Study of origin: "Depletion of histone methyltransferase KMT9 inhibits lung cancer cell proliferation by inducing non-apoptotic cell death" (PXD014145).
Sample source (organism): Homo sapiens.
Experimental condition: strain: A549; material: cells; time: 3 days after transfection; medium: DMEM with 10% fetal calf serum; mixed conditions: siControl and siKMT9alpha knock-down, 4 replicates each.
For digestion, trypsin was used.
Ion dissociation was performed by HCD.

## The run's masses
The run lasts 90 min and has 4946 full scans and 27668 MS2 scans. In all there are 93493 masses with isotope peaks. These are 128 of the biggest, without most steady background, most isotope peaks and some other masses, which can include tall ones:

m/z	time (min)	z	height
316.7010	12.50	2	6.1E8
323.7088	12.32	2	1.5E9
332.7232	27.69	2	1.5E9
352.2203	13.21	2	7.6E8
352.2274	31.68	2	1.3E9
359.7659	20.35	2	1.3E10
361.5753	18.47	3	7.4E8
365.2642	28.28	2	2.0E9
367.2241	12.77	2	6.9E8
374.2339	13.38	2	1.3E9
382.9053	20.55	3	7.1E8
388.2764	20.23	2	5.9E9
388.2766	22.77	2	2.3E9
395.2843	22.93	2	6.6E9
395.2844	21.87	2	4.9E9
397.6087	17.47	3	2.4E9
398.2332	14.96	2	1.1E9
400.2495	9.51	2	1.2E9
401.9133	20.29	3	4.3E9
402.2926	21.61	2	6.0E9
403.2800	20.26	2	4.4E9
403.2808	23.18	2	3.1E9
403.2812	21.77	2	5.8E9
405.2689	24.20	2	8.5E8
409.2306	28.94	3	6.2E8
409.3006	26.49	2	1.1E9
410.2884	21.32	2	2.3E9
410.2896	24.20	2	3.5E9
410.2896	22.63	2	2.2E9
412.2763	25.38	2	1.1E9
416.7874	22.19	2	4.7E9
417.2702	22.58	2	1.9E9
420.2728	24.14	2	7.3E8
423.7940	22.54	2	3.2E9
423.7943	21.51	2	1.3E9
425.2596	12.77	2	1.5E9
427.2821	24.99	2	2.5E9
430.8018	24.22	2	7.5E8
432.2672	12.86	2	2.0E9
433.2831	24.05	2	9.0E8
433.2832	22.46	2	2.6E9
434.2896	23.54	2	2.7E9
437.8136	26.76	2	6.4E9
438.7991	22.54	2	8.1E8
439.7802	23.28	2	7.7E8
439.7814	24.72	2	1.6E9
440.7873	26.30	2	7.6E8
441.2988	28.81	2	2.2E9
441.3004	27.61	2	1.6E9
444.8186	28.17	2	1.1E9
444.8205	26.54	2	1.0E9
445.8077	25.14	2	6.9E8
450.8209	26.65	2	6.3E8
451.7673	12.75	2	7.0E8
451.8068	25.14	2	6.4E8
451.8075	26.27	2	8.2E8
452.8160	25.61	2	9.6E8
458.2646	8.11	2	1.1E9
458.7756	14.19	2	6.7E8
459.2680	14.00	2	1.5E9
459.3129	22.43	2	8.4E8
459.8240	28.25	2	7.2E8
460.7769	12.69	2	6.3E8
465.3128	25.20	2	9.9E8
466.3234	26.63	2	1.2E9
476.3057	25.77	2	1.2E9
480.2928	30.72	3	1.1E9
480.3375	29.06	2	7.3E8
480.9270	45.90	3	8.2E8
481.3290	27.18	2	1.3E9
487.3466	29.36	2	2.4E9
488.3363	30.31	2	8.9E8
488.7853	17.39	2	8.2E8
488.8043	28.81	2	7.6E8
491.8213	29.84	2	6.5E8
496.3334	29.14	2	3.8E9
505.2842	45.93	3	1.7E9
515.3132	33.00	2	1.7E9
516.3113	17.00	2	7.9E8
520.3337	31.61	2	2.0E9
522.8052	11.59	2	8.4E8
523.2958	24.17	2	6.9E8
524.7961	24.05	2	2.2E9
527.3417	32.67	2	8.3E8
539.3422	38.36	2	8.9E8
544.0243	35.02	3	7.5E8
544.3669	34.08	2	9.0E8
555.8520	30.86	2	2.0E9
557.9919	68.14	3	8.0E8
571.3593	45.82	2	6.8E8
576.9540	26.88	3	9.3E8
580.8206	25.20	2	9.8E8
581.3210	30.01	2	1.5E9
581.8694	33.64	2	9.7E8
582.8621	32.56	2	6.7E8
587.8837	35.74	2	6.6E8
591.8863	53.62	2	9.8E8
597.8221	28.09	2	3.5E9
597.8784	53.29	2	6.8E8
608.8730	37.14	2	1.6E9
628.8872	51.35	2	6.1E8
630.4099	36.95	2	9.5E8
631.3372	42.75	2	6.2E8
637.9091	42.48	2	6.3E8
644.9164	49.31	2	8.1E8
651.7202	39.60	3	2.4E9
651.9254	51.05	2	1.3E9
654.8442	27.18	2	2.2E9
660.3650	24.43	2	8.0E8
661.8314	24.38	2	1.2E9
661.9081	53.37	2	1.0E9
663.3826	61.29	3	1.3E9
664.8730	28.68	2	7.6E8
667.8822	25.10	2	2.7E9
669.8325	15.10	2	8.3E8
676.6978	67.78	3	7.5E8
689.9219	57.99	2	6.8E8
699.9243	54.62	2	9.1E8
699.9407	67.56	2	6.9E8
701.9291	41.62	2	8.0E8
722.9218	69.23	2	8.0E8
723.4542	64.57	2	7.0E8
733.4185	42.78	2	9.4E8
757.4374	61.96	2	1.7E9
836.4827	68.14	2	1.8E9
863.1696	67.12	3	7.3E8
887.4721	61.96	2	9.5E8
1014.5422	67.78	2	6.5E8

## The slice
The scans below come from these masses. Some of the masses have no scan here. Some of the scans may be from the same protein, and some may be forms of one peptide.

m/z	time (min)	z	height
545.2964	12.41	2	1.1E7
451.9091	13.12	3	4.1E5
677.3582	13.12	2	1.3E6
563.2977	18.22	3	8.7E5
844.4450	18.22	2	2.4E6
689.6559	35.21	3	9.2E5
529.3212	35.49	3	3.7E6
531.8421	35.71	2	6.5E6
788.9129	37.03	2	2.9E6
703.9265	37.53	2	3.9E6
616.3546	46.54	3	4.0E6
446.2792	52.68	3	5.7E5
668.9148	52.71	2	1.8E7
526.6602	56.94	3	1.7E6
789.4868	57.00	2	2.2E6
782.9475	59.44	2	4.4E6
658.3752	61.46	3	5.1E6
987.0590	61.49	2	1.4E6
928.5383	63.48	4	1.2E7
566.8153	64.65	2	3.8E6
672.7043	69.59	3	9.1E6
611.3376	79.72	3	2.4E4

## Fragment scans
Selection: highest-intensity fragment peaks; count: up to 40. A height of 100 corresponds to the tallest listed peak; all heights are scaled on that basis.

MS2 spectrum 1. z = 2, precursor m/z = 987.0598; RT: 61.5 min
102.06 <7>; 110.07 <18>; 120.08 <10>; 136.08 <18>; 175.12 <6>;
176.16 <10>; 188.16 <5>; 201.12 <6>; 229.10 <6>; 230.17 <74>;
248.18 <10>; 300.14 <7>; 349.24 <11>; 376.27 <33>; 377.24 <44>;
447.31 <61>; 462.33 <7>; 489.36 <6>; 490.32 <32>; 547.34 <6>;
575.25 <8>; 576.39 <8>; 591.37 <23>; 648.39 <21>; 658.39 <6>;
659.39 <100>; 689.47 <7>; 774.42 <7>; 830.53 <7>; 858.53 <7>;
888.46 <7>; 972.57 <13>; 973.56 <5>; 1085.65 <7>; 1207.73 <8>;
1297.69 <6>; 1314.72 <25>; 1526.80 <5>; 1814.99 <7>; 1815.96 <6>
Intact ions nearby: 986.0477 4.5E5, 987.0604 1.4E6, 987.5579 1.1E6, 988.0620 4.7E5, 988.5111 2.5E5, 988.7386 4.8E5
Annotation: 376.27: y1 | 447.31: y2 | 659.39: y4 | 774.42: y5 | 888.46: y6 | 377.24: b1 | 490.32: b2 | 591.37: b3 | 648.39: b4 | 858.53: b6 | 972.57: b7 | 1085.65: b8 | 1314.72: b10 | 1526.80: b12 | 1297.69: b10-NH3 | 349.24: a1 | 462.33: a2 | 830.53: a6 | 120.08: imm F | 230.17: cleaved tag
ID: [+229.1629]-FLTGPLNLNDPDAK[+229.1629]
Match confidence: 0.99
Close rivals: n/a
Protein: Vacuolar fusion protein CCZ1 homolog (CCZ1, P86791)

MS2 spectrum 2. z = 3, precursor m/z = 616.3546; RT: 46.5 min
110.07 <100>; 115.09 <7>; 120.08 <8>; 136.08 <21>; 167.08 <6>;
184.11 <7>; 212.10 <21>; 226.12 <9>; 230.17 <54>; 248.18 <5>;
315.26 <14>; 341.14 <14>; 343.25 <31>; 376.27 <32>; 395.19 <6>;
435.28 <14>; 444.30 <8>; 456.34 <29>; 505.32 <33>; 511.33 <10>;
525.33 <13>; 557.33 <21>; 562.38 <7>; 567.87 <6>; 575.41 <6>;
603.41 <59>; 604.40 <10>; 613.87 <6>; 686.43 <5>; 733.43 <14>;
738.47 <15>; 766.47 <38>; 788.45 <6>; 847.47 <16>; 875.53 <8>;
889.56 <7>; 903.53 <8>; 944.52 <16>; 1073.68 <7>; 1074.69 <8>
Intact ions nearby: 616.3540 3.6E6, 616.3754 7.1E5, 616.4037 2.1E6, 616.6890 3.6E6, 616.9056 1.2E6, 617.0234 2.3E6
Annotation: 376.27: y1 | 505.32: y2 | 733.43: y4 | 847.47: y5 | 944.52: y6 | 343.25: b1 | 456.34: b2 | 603.41: b3 | 766.47: b4 | 903.53: b5 | 315.26: a1 | 575.41: a3 | 738.47: a4 | 875.53: a5 | 184.11: int(PN-CO) | 212.10: int(PN) | 341.14: int(PNE) | 110.07: imm H | 120.08: imm F | 136.08: imm Y | 230.17: cleaved tag
ID: [+229.1629]-ILFYHPNEVEK[+229.1629]
Match confidence: 0.99
Close rivals: n/a
Protein: Vacuolar fusion protein CCZ1 homolog (CCZ1, P86791)

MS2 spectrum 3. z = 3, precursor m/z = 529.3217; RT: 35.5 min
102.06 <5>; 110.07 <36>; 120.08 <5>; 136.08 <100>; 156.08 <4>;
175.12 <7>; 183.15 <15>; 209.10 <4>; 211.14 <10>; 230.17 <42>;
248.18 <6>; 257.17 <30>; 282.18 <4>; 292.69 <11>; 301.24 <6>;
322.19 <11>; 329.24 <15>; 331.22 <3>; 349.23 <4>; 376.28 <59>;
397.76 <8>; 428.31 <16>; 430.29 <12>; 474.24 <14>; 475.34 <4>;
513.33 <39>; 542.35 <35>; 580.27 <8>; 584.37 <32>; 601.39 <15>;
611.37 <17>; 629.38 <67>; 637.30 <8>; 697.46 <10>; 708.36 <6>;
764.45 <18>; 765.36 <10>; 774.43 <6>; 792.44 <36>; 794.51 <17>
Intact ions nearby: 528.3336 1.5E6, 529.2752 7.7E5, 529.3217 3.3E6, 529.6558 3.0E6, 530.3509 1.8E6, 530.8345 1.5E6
Annotation: 376.28: y1 | 513.33: y2 | 257.17: y2^2 | 584.37: y3 | 292.69: y3^2 | 697.46: y4 | 349.23: y4^2 | 794.51: y5 | 397.76: y5^2 | 329.24: b1 | 428.31: b2 | 542.35: b3 | 629.38: b4 | 792.44: b5 | 611.37: b4-H2O | 774.43: b5-H2O | 301.24: a1 | 601.39: a4 | 764.45: a5 | 183.15: int(PL-CO) | 209.10: int(AH) | 211.14: int(PL) | 282.18: int(PLA) | 322.19: int(LAH) | 110.07: imm H | 136.08: imm Y | 230.17: cleaved tag
ID: [+229.1629]-VVNSYPLAHK[+229.1629]
Match confidence: 0.99
Close rivals: n/a
Protein: Probable ATP-dependent RNA helicase DDX20 (DDX20, Q9UHI6)

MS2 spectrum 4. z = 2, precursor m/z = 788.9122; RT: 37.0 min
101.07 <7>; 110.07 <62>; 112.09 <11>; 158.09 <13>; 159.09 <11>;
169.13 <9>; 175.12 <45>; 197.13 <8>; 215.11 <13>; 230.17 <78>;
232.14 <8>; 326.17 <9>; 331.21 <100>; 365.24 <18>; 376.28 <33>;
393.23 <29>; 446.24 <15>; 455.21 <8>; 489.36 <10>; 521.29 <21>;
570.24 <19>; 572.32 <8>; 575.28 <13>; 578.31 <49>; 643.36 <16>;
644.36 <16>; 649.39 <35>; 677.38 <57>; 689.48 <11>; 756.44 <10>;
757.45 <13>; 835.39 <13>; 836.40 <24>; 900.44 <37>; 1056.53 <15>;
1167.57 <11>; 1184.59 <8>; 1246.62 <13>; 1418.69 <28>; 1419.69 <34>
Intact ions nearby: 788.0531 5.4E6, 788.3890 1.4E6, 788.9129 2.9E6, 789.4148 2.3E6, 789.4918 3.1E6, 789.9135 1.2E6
Annotation: 175.12: y1 | 232.14: y2 | 331.21: y3 | 446.24: y4 | 575.28: y5 | 900.44: y8 | 1056.53: y10 | 1184.59: y11 | 393.23: b1 | 521.29: b2 | 578.31: b3 | 677.38: b4 | 1246.62: b9 | 158.09: y1-NH3 | 215.11: y2-NH3 | 1167.57: y11-NH3 | 365.24: a1 | 649.39: a4 | 169.13: int(VP-CO) | 197.13: int(VP) | 326.17: int(PVE) | 455.21: int(PVEE) | 570.24: int(PVEED) | 101.07: imm Q | 112.09: imm R-NH3 | 230.17: cleaved tag
ID: [+229.1629]-YQGVPVEEDVGR
Match confidence: 0.99
Close rivals: n/a
Protein: Sodium-coupled neutral amino acid transporter 7 (SLC38A7, Q9NVC3)

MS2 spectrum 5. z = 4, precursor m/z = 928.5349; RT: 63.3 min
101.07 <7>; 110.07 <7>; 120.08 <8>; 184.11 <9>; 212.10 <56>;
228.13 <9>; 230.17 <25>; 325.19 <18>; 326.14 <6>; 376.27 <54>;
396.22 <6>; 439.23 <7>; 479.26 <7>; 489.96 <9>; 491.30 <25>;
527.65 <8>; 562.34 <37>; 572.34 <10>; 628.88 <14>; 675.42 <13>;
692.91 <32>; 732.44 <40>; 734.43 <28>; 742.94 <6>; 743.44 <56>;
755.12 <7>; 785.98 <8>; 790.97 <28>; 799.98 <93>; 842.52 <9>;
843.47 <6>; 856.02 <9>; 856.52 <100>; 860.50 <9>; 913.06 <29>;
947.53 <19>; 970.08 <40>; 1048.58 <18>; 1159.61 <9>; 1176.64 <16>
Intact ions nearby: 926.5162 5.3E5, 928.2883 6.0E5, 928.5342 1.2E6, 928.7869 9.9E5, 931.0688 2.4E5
Annotation: no ion series assigned
ID: none found

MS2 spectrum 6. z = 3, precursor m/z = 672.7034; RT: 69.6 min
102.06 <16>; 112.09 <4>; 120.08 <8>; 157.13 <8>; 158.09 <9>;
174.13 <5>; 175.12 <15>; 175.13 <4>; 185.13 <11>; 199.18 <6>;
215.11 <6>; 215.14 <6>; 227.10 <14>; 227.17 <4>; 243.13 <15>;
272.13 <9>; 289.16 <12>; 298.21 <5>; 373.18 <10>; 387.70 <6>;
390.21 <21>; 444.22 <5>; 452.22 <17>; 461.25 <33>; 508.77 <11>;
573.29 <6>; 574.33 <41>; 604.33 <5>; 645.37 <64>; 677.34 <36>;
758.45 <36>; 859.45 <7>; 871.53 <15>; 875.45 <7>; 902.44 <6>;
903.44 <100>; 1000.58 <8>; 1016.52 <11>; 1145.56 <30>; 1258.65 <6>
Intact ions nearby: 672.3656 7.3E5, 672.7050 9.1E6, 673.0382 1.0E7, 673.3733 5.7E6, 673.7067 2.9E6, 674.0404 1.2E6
Annotation: 903.44: y6 | 452.22: y6^2 | 1016.52: y7 | 508.77: y7^2 | 1145.56: y8 | 573.29: y8^2 | 1258.65: y9 | 645.37: b3 | 758.45: b4 | 871.53: b5 | 1000.58: b6 | 199.18: int(IL-CO) | 215.14: int(LE-CO) | 227.17: int(IL) | 243.13: int(LE) | 102.06: imm E | 112.09: imm R-NH3 | 120.08: imm F
ID: [+229.1629]-QRMILELGEDGFK[+229.1629] and a sodium ion in place of a proton (+21.982 Da), position not fixed by the fragments
Match confidence: 0.35
Close rivals: n/a
Protein: Mitochondrial genome maintenance exonuclease 1 (MGME1, Q9BQP7), if the peptide is right

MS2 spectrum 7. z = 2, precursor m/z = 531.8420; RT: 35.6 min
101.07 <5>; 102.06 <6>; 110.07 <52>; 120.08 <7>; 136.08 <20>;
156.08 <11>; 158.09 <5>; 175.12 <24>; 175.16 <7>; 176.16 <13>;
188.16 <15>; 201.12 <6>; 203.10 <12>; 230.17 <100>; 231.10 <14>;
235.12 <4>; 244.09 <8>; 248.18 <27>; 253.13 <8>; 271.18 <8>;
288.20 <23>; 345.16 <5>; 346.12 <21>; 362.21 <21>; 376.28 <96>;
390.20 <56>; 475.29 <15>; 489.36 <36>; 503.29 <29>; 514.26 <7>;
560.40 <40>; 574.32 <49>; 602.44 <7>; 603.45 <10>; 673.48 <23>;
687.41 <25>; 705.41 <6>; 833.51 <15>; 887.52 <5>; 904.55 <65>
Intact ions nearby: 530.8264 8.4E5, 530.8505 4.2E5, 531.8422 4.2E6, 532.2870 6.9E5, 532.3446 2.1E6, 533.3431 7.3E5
Annotation: no ion series assigned
ID: unassigned

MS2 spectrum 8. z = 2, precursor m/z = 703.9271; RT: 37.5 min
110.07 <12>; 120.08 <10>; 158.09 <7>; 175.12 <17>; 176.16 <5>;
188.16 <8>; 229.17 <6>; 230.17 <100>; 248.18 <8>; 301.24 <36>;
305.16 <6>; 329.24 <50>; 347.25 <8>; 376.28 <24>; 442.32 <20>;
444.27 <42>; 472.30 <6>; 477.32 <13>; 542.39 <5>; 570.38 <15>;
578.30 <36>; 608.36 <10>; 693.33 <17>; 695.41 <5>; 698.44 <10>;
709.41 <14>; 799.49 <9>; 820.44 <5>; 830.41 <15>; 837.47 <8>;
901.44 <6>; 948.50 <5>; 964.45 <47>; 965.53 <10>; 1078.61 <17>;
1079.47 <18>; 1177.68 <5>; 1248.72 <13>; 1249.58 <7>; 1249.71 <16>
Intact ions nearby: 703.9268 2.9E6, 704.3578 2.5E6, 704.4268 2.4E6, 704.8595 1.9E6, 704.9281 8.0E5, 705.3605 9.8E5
Annotation: 376.28: y1 | 477.32: y2 | 608.36: y3 | 709.41: y4 | 837.47: y5 | 965.53: y6 | 1078.61: y7 | 329.24: b1 | 442.32: b2 | 570.38: b3 | 698.44: b4 | 799.49: b5 | 820.44: y5-NH3 | 948.50: y6-NH3 | 301.24: a1 | 542.39: a3 | 695.41: p-NH3^2 | 230.17: cleaved tag
ID: [+229.1629]-VLQQTMTK[+229.1629]
Match confidence: 0.99
Close rivals: n/a
Protein: Mitochondrial genome maintenance exonuclease 1 (MGME1, Q9BQP7)

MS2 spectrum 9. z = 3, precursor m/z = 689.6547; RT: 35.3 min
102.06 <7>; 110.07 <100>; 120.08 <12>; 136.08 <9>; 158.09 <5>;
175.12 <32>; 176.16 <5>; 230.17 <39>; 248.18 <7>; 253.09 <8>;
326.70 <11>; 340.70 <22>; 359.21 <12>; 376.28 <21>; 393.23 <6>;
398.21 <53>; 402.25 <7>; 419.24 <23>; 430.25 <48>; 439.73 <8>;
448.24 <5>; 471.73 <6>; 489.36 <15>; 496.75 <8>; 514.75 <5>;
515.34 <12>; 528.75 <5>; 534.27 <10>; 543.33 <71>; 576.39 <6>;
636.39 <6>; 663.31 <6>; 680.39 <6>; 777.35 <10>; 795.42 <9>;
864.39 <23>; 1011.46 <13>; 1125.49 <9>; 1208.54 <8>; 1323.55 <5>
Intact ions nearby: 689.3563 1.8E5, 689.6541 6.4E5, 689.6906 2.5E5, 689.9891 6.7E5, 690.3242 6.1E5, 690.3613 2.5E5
Annotation: 175.12: y1 | 419.24: y3 | 534.27: y4 | 663.31: y5 | 777.35: y6 | 864.39: y7 | 1011.46: y8 | 1125.49: y9 | 359.21: b1 | 430.25: b2 | 543.33: b3 | 680.39: b4 | 340.70: b4^2 | 795.42: b5 | 398.21: b5^2 | 471.73: b6^2 | 528.75: b7^2 | 158.09: y1-NH3 | 402.25: a2 | 515.34: a3 | 253.09: int(HD) | 102.06: imm E | 110.07: imm H | 120.08: imm F | 230.17: cleaved tag
ID: [+229.1629]-EAIHDM[+15.9949]NFSNEDMIR
Match confidence: 0.99
Close rivals: n/a
Protein: Transcription elongation factor A protein-like 2 (TCEAL2, Q9H3H9) (or a close relative)

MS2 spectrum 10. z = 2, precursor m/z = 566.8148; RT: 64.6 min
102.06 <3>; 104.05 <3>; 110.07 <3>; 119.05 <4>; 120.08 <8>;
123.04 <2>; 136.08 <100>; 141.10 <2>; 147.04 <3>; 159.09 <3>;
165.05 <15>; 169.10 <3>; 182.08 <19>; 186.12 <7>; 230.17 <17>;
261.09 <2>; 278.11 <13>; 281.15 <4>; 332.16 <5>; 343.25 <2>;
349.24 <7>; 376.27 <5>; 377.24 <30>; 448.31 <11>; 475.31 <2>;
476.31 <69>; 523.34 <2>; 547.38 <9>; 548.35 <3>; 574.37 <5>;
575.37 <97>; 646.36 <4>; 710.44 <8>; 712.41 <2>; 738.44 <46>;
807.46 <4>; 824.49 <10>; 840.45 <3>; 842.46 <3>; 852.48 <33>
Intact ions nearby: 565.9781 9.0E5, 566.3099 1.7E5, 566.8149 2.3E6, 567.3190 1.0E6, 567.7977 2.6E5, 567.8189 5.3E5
Annotation: 182.08: y1 | 281.15: y2 | 377.24: b1 | 476.31: b2 | 575.37: b3 | 738.44: b4 | 852.48: b5 | 349.24: a1 | 448.31: a2 | 547.38: a3 | 710.44: a4 | 824.49: a5 | 278.11: int(YN) | 120.08: imm F | 136.08: imm Y | 230.17: cleaved tag
ID: [+229.1629]-FVVYNVY
Match confidence: 0.99
Close rivals: n/a
Protein: Sorting nexin-27 (SNX27, Q96L92)

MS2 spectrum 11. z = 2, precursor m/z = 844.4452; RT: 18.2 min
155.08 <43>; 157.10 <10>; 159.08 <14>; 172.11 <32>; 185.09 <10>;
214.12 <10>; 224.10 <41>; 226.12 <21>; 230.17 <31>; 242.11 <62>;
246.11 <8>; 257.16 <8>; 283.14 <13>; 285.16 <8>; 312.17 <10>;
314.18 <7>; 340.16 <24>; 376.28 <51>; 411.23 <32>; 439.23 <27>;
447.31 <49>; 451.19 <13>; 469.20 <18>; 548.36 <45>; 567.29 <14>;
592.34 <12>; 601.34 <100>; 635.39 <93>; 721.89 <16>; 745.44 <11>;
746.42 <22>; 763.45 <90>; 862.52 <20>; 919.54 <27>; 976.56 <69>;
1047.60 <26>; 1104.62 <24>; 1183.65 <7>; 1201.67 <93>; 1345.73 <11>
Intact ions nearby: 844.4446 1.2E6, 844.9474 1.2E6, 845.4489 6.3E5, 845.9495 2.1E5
Annotation: 376.28: y1 | 447.31: y2 | 548.36: y3 | 635.39: y4 | 763.45: y5 | 862.52: y6 | 919.54: y7 | 976.56: y8 | 1047.60: y9 | 1104.62: y10 | 1201.67: y11 | 601.34: y11^2 | 1345.73: y13 | 721.89: y14^2 | 159.08: b2 | 246.11: b3 | 745.44: y5-H2O | 746.42: y5-NH3 | 592.34: y11-H2O^2 | 469.20: b6-H2O | 155.08: int(PG) | 157.10: int(GV) | 185.09: int(SP) | 214.12: int(GGV) | 224.10: int(GSP-H2O) | 226.12: int(PGA) | 242.11: int(GSP) | 283.14: int(PGAG) | 285.16: int(GVQ) | 340.16: int(PGAGG) | 439.23: int(PGAGGV) | 230.17: cleaved tag
ID: TGSPGSPGAGGVQSTAK[+229.1629]
Match confidence: 0.99
Close rivals: n/a
Protein: Cytoplasmic dynein 1 light intermediate chain 2 (DYNC1LI2, O43237)

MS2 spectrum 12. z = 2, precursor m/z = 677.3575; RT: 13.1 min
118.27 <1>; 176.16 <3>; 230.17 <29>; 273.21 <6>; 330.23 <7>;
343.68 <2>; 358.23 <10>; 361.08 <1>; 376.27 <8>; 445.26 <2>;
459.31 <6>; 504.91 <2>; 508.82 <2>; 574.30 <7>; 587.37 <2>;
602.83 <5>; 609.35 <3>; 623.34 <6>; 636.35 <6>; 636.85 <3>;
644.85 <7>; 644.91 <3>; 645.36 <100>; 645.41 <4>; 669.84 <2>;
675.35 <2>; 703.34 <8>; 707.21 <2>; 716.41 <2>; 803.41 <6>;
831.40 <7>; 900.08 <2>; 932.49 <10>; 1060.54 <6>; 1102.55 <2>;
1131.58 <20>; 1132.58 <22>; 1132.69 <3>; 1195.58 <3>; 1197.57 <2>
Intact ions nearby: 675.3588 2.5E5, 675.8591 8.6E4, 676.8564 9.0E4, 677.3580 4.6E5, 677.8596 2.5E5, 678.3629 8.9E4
Annotation: 376.27: y1 | 358.23: b1 | 445.26: b2 | 574.30: b3 | 703.34: b4 | 831.40: b5 | 459.31: y2-CH4SO | 587.37: y3-CH4SO | 716.41: y4-CH4SO | 932.49: y6-CH4SO | 330.23: a1 | 675.35: a4 | 803.41: a5 | 645.36: p-CH4SO^2 | 230.17: cleaved tag
ID: [+229.1629]-QSEEQM[+15.9949]K[+229.1629]
Match confidence: 0.99
Close rivals: n/a
Protein: Probable ATP-dependent RNA helicase DDX20 (DDX20, Q9UHI6)

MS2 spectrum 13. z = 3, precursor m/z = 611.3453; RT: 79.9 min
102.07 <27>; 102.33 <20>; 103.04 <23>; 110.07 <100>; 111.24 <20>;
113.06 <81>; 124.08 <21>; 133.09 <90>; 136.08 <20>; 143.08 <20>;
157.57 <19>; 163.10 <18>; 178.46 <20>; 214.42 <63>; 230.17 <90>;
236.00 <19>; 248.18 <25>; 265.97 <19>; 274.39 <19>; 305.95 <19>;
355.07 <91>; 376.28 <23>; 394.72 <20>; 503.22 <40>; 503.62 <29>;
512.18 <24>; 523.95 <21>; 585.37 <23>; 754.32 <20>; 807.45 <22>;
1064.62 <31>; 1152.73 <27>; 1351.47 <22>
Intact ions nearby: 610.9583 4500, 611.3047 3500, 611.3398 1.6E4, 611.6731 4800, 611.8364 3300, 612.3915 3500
Annotation: no ion series assigned
ID: not identified

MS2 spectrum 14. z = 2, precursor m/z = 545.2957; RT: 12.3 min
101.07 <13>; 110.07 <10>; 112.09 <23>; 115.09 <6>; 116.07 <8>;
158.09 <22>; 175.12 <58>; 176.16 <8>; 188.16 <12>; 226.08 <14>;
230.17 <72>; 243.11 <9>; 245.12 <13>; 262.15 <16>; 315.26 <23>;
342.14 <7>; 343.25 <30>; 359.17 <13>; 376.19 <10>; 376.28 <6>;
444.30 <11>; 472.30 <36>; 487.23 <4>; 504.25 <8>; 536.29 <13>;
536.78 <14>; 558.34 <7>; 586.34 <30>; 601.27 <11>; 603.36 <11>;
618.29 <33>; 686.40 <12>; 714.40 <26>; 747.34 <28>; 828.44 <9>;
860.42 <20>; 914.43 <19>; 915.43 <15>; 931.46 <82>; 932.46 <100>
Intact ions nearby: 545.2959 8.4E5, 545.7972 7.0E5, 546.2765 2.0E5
Annotation: 175.12: y1 | 262.15: y2 | 376.19: y3 | 504.25: y4 | 618.29: y5 | 747.34: y6 | 343.25: b1 | 472.30: b2 | 586.34: b3 | 714.40: b4 | 828.44: b5 | 158.09: y1-NH3 | 245.12: y2-NH3 | 359.17: y3-NH3 | 487.23: y4-NH3 | 601.27: y5-NH3 | 315.26: a1 | 444.30: a2 | 558.34: a3 | 686.40: a4 | 536.29: p-H2O^2 | 536.78: p-NH3^2 | 243.11: int(NQ) | 101.07: imm Q | 112.09: imm R-NH3 | 230.17: cleaved tag
ID: [+229.1629]-IENQNSR
Match confidence: 0.99
Close rivals: n/a
Protein: Histone deacetylase 3 (HDAC3, O15379)

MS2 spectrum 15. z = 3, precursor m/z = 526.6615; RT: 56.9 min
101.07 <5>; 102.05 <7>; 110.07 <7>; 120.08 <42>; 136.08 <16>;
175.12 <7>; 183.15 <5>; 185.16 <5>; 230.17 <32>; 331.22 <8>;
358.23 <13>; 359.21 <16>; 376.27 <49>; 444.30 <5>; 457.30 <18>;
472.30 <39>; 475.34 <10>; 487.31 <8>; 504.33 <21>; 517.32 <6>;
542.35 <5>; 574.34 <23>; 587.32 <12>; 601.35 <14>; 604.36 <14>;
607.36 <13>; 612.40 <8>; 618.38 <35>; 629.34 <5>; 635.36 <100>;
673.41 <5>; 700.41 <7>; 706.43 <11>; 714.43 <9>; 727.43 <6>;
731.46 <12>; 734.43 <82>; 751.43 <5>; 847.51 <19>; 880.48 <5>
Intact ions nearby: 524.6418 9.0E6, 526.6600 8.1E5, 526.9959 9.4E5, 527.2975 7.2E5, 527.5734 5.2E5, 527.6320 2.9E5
Annotation: 376.27: y1 | 504.33: y2 | 618.38: y3 | 731.46: y4 | 359.21: b1 | 472.30: b2 | 635.36: b3 | 734.43: b4 | 847.51: b5 | 487.31: y2-NH3 | 601.35: y3-NH3 | 714.43: y4-NH3 | 331.22: a1 | 444.30: a2 | 607.36: a3 | 706.43: a4 | 101.07: imm Q | 102.05: imm E | 136.08: imm Y | 230.17: cleaved tag
ID: [+229.1629]-ELYVILNQK[+229.1629]
Match confidence: 0.99
Close rivals: n/a
Protein: Vacuolar fusion protein CCZ1 homolog (CCZ1, P86791)
Probable co-eluting peptide: [+229.1629]-QVFFELNGQLR (3+), giving 175.12: y1 | 457.30: b2 | 587.32: y5 | 604.36: b3 | 700.41: y6 | 751.43: b4 | 880.48: b5

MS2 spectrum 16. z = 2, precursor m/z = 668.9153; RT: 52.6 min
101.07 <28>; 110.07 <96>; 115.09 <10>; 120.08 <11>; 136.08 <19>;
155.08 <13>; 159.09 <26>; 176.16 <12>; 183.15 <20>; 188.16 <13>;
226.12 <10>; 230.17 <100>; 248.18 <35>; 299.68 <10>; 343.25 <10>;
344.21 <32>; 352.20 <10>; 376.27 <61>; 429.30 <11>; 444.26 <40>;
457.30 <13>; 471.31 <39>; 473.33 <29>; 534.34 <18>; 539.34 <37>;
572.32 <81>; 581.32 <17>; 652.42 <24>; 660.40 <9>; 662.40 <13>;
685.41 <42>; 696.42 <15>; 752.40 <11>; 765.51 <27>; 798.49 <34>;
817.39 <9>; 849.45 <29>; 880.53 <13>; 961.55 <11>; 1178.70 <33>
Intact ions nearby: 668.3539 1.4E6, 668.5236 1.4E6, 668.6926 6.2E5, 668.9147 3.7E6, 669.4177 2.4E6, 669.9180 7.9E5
Annotation: 376.27: y1 | 539.34: y2 | 652.42: y3 | 765.51: y4 | 880.53: y5 | 344.21: b1 | 457.30: b2 | 572.32: b3 | 685.41: b4 | 798.49: b5 | 961.55: b6 | 429.30: a2 | 660.40: p-NH3^2 | 136.08: imm Y | 230.17: cleaved tag
ID: [+229.1629]-NLDLLYK[+229.1629]
Match confidence: 0.99
Close rivals: n/a
Protein: Cytoplasmic dynein 1 light intermediate chain 2 (DYNC1LI2, O43237)

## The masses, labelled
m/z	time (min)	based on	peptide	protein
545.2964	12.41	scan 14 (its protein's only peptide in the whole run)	[+229.1629]-IENQNSR	HDAC3 (rests on one peptide)
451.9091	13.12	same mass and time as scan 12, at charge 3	[+229.1629]-QSEEQM[+15.9949]K[+229.1629]	DDX20
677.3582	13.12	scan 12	[+229.1629]-QSEEQM[+15.9949]K[+229.1629]	DDX20
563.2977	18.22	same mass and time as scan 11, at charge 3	TGSPGSPGAGGVQSTAK[+229.1629]	DYNC1LI2
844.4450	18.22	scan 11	TGSPGSPGAGGVQSTAK[+229.1629]	DYNC1LI2
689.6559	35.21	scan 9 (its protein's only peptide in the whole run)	[+229.1629]-EAIHDM[+15.9949]NFSNEDMIR	TCEAL2 (or a close relative) (rests on one peptide)
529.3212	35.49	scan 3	[+229.1629]-VVNSYPLAHK[+229.1629]	DDX20
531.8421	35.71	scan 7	unknown	-
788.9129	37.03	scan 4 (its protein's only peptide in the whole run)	[+229.1629]-YQGVPVEEDVGR	SLC38A7 (rests on one peptide)
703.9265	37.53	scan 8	[+229.1629]-VLQQTMTK[+229.1629]	MGME1
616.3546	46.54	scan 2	[+229.1629]-ILFYHPNEVEK[+229.1629]	CCZ1
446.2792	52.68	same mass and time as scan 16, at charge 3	[+229.1629]-NLDLLYK[+229.1629]	DYNC1LI2
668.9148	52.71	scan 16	[+229.1629]-NLDLLYK[+229.1629]	DYNC1LI2
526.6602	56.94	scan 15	[+229.1629]-ELYVILNQK[+229.1629]	CCZ1
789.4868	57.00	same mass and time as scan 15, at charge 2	[+229.1629]-ELYVILNQK[+229.1629]	CCZ1
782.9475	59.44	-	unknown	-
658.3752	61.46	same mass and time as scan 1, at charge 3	[+229.1629]-FLTGPLNLNDPDAK[+229.1629]	CCZ1
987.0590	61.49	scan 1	[+229.1629]-FLTGPLNLNDPDAK[+229.1629]	CCZ1
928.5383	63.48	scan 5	unknown	-
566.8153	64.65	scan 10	[+229.1629]-FVVYNVY	SNX27
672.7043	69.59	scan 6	[+229.1629]-QRMILELGEDGFK[+229.1629] and a sodium ion in place of a proton (+21.982 Da), position not fixed by the fragments (only a guess)	MGME1, if the peptide is right
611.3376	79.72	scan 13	unknown	-

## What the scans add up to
- Scans 1, 2 and 15: 3 peptides of Vacuolar fusion protein CCZ1 homolog (CCZ1, P86791). These scans cover residues 45-55, 282-295 and 448-456 of its 482 residues.
- Scans 3 and 12: 2 peptides of Probable ATP-dependent RNA helicase DDX20 (DDX20, Q9UHI6). These scans cover residues 282-291 and 541-547 of its 824 residues.
- Scans 11 and 16: 2 peptides of Cytoplasmic dynein 1 light intermediate chain 2 (DYNC1LI2, O43237). These scans cover residues 279-285 and 441-457 of its 492 residues.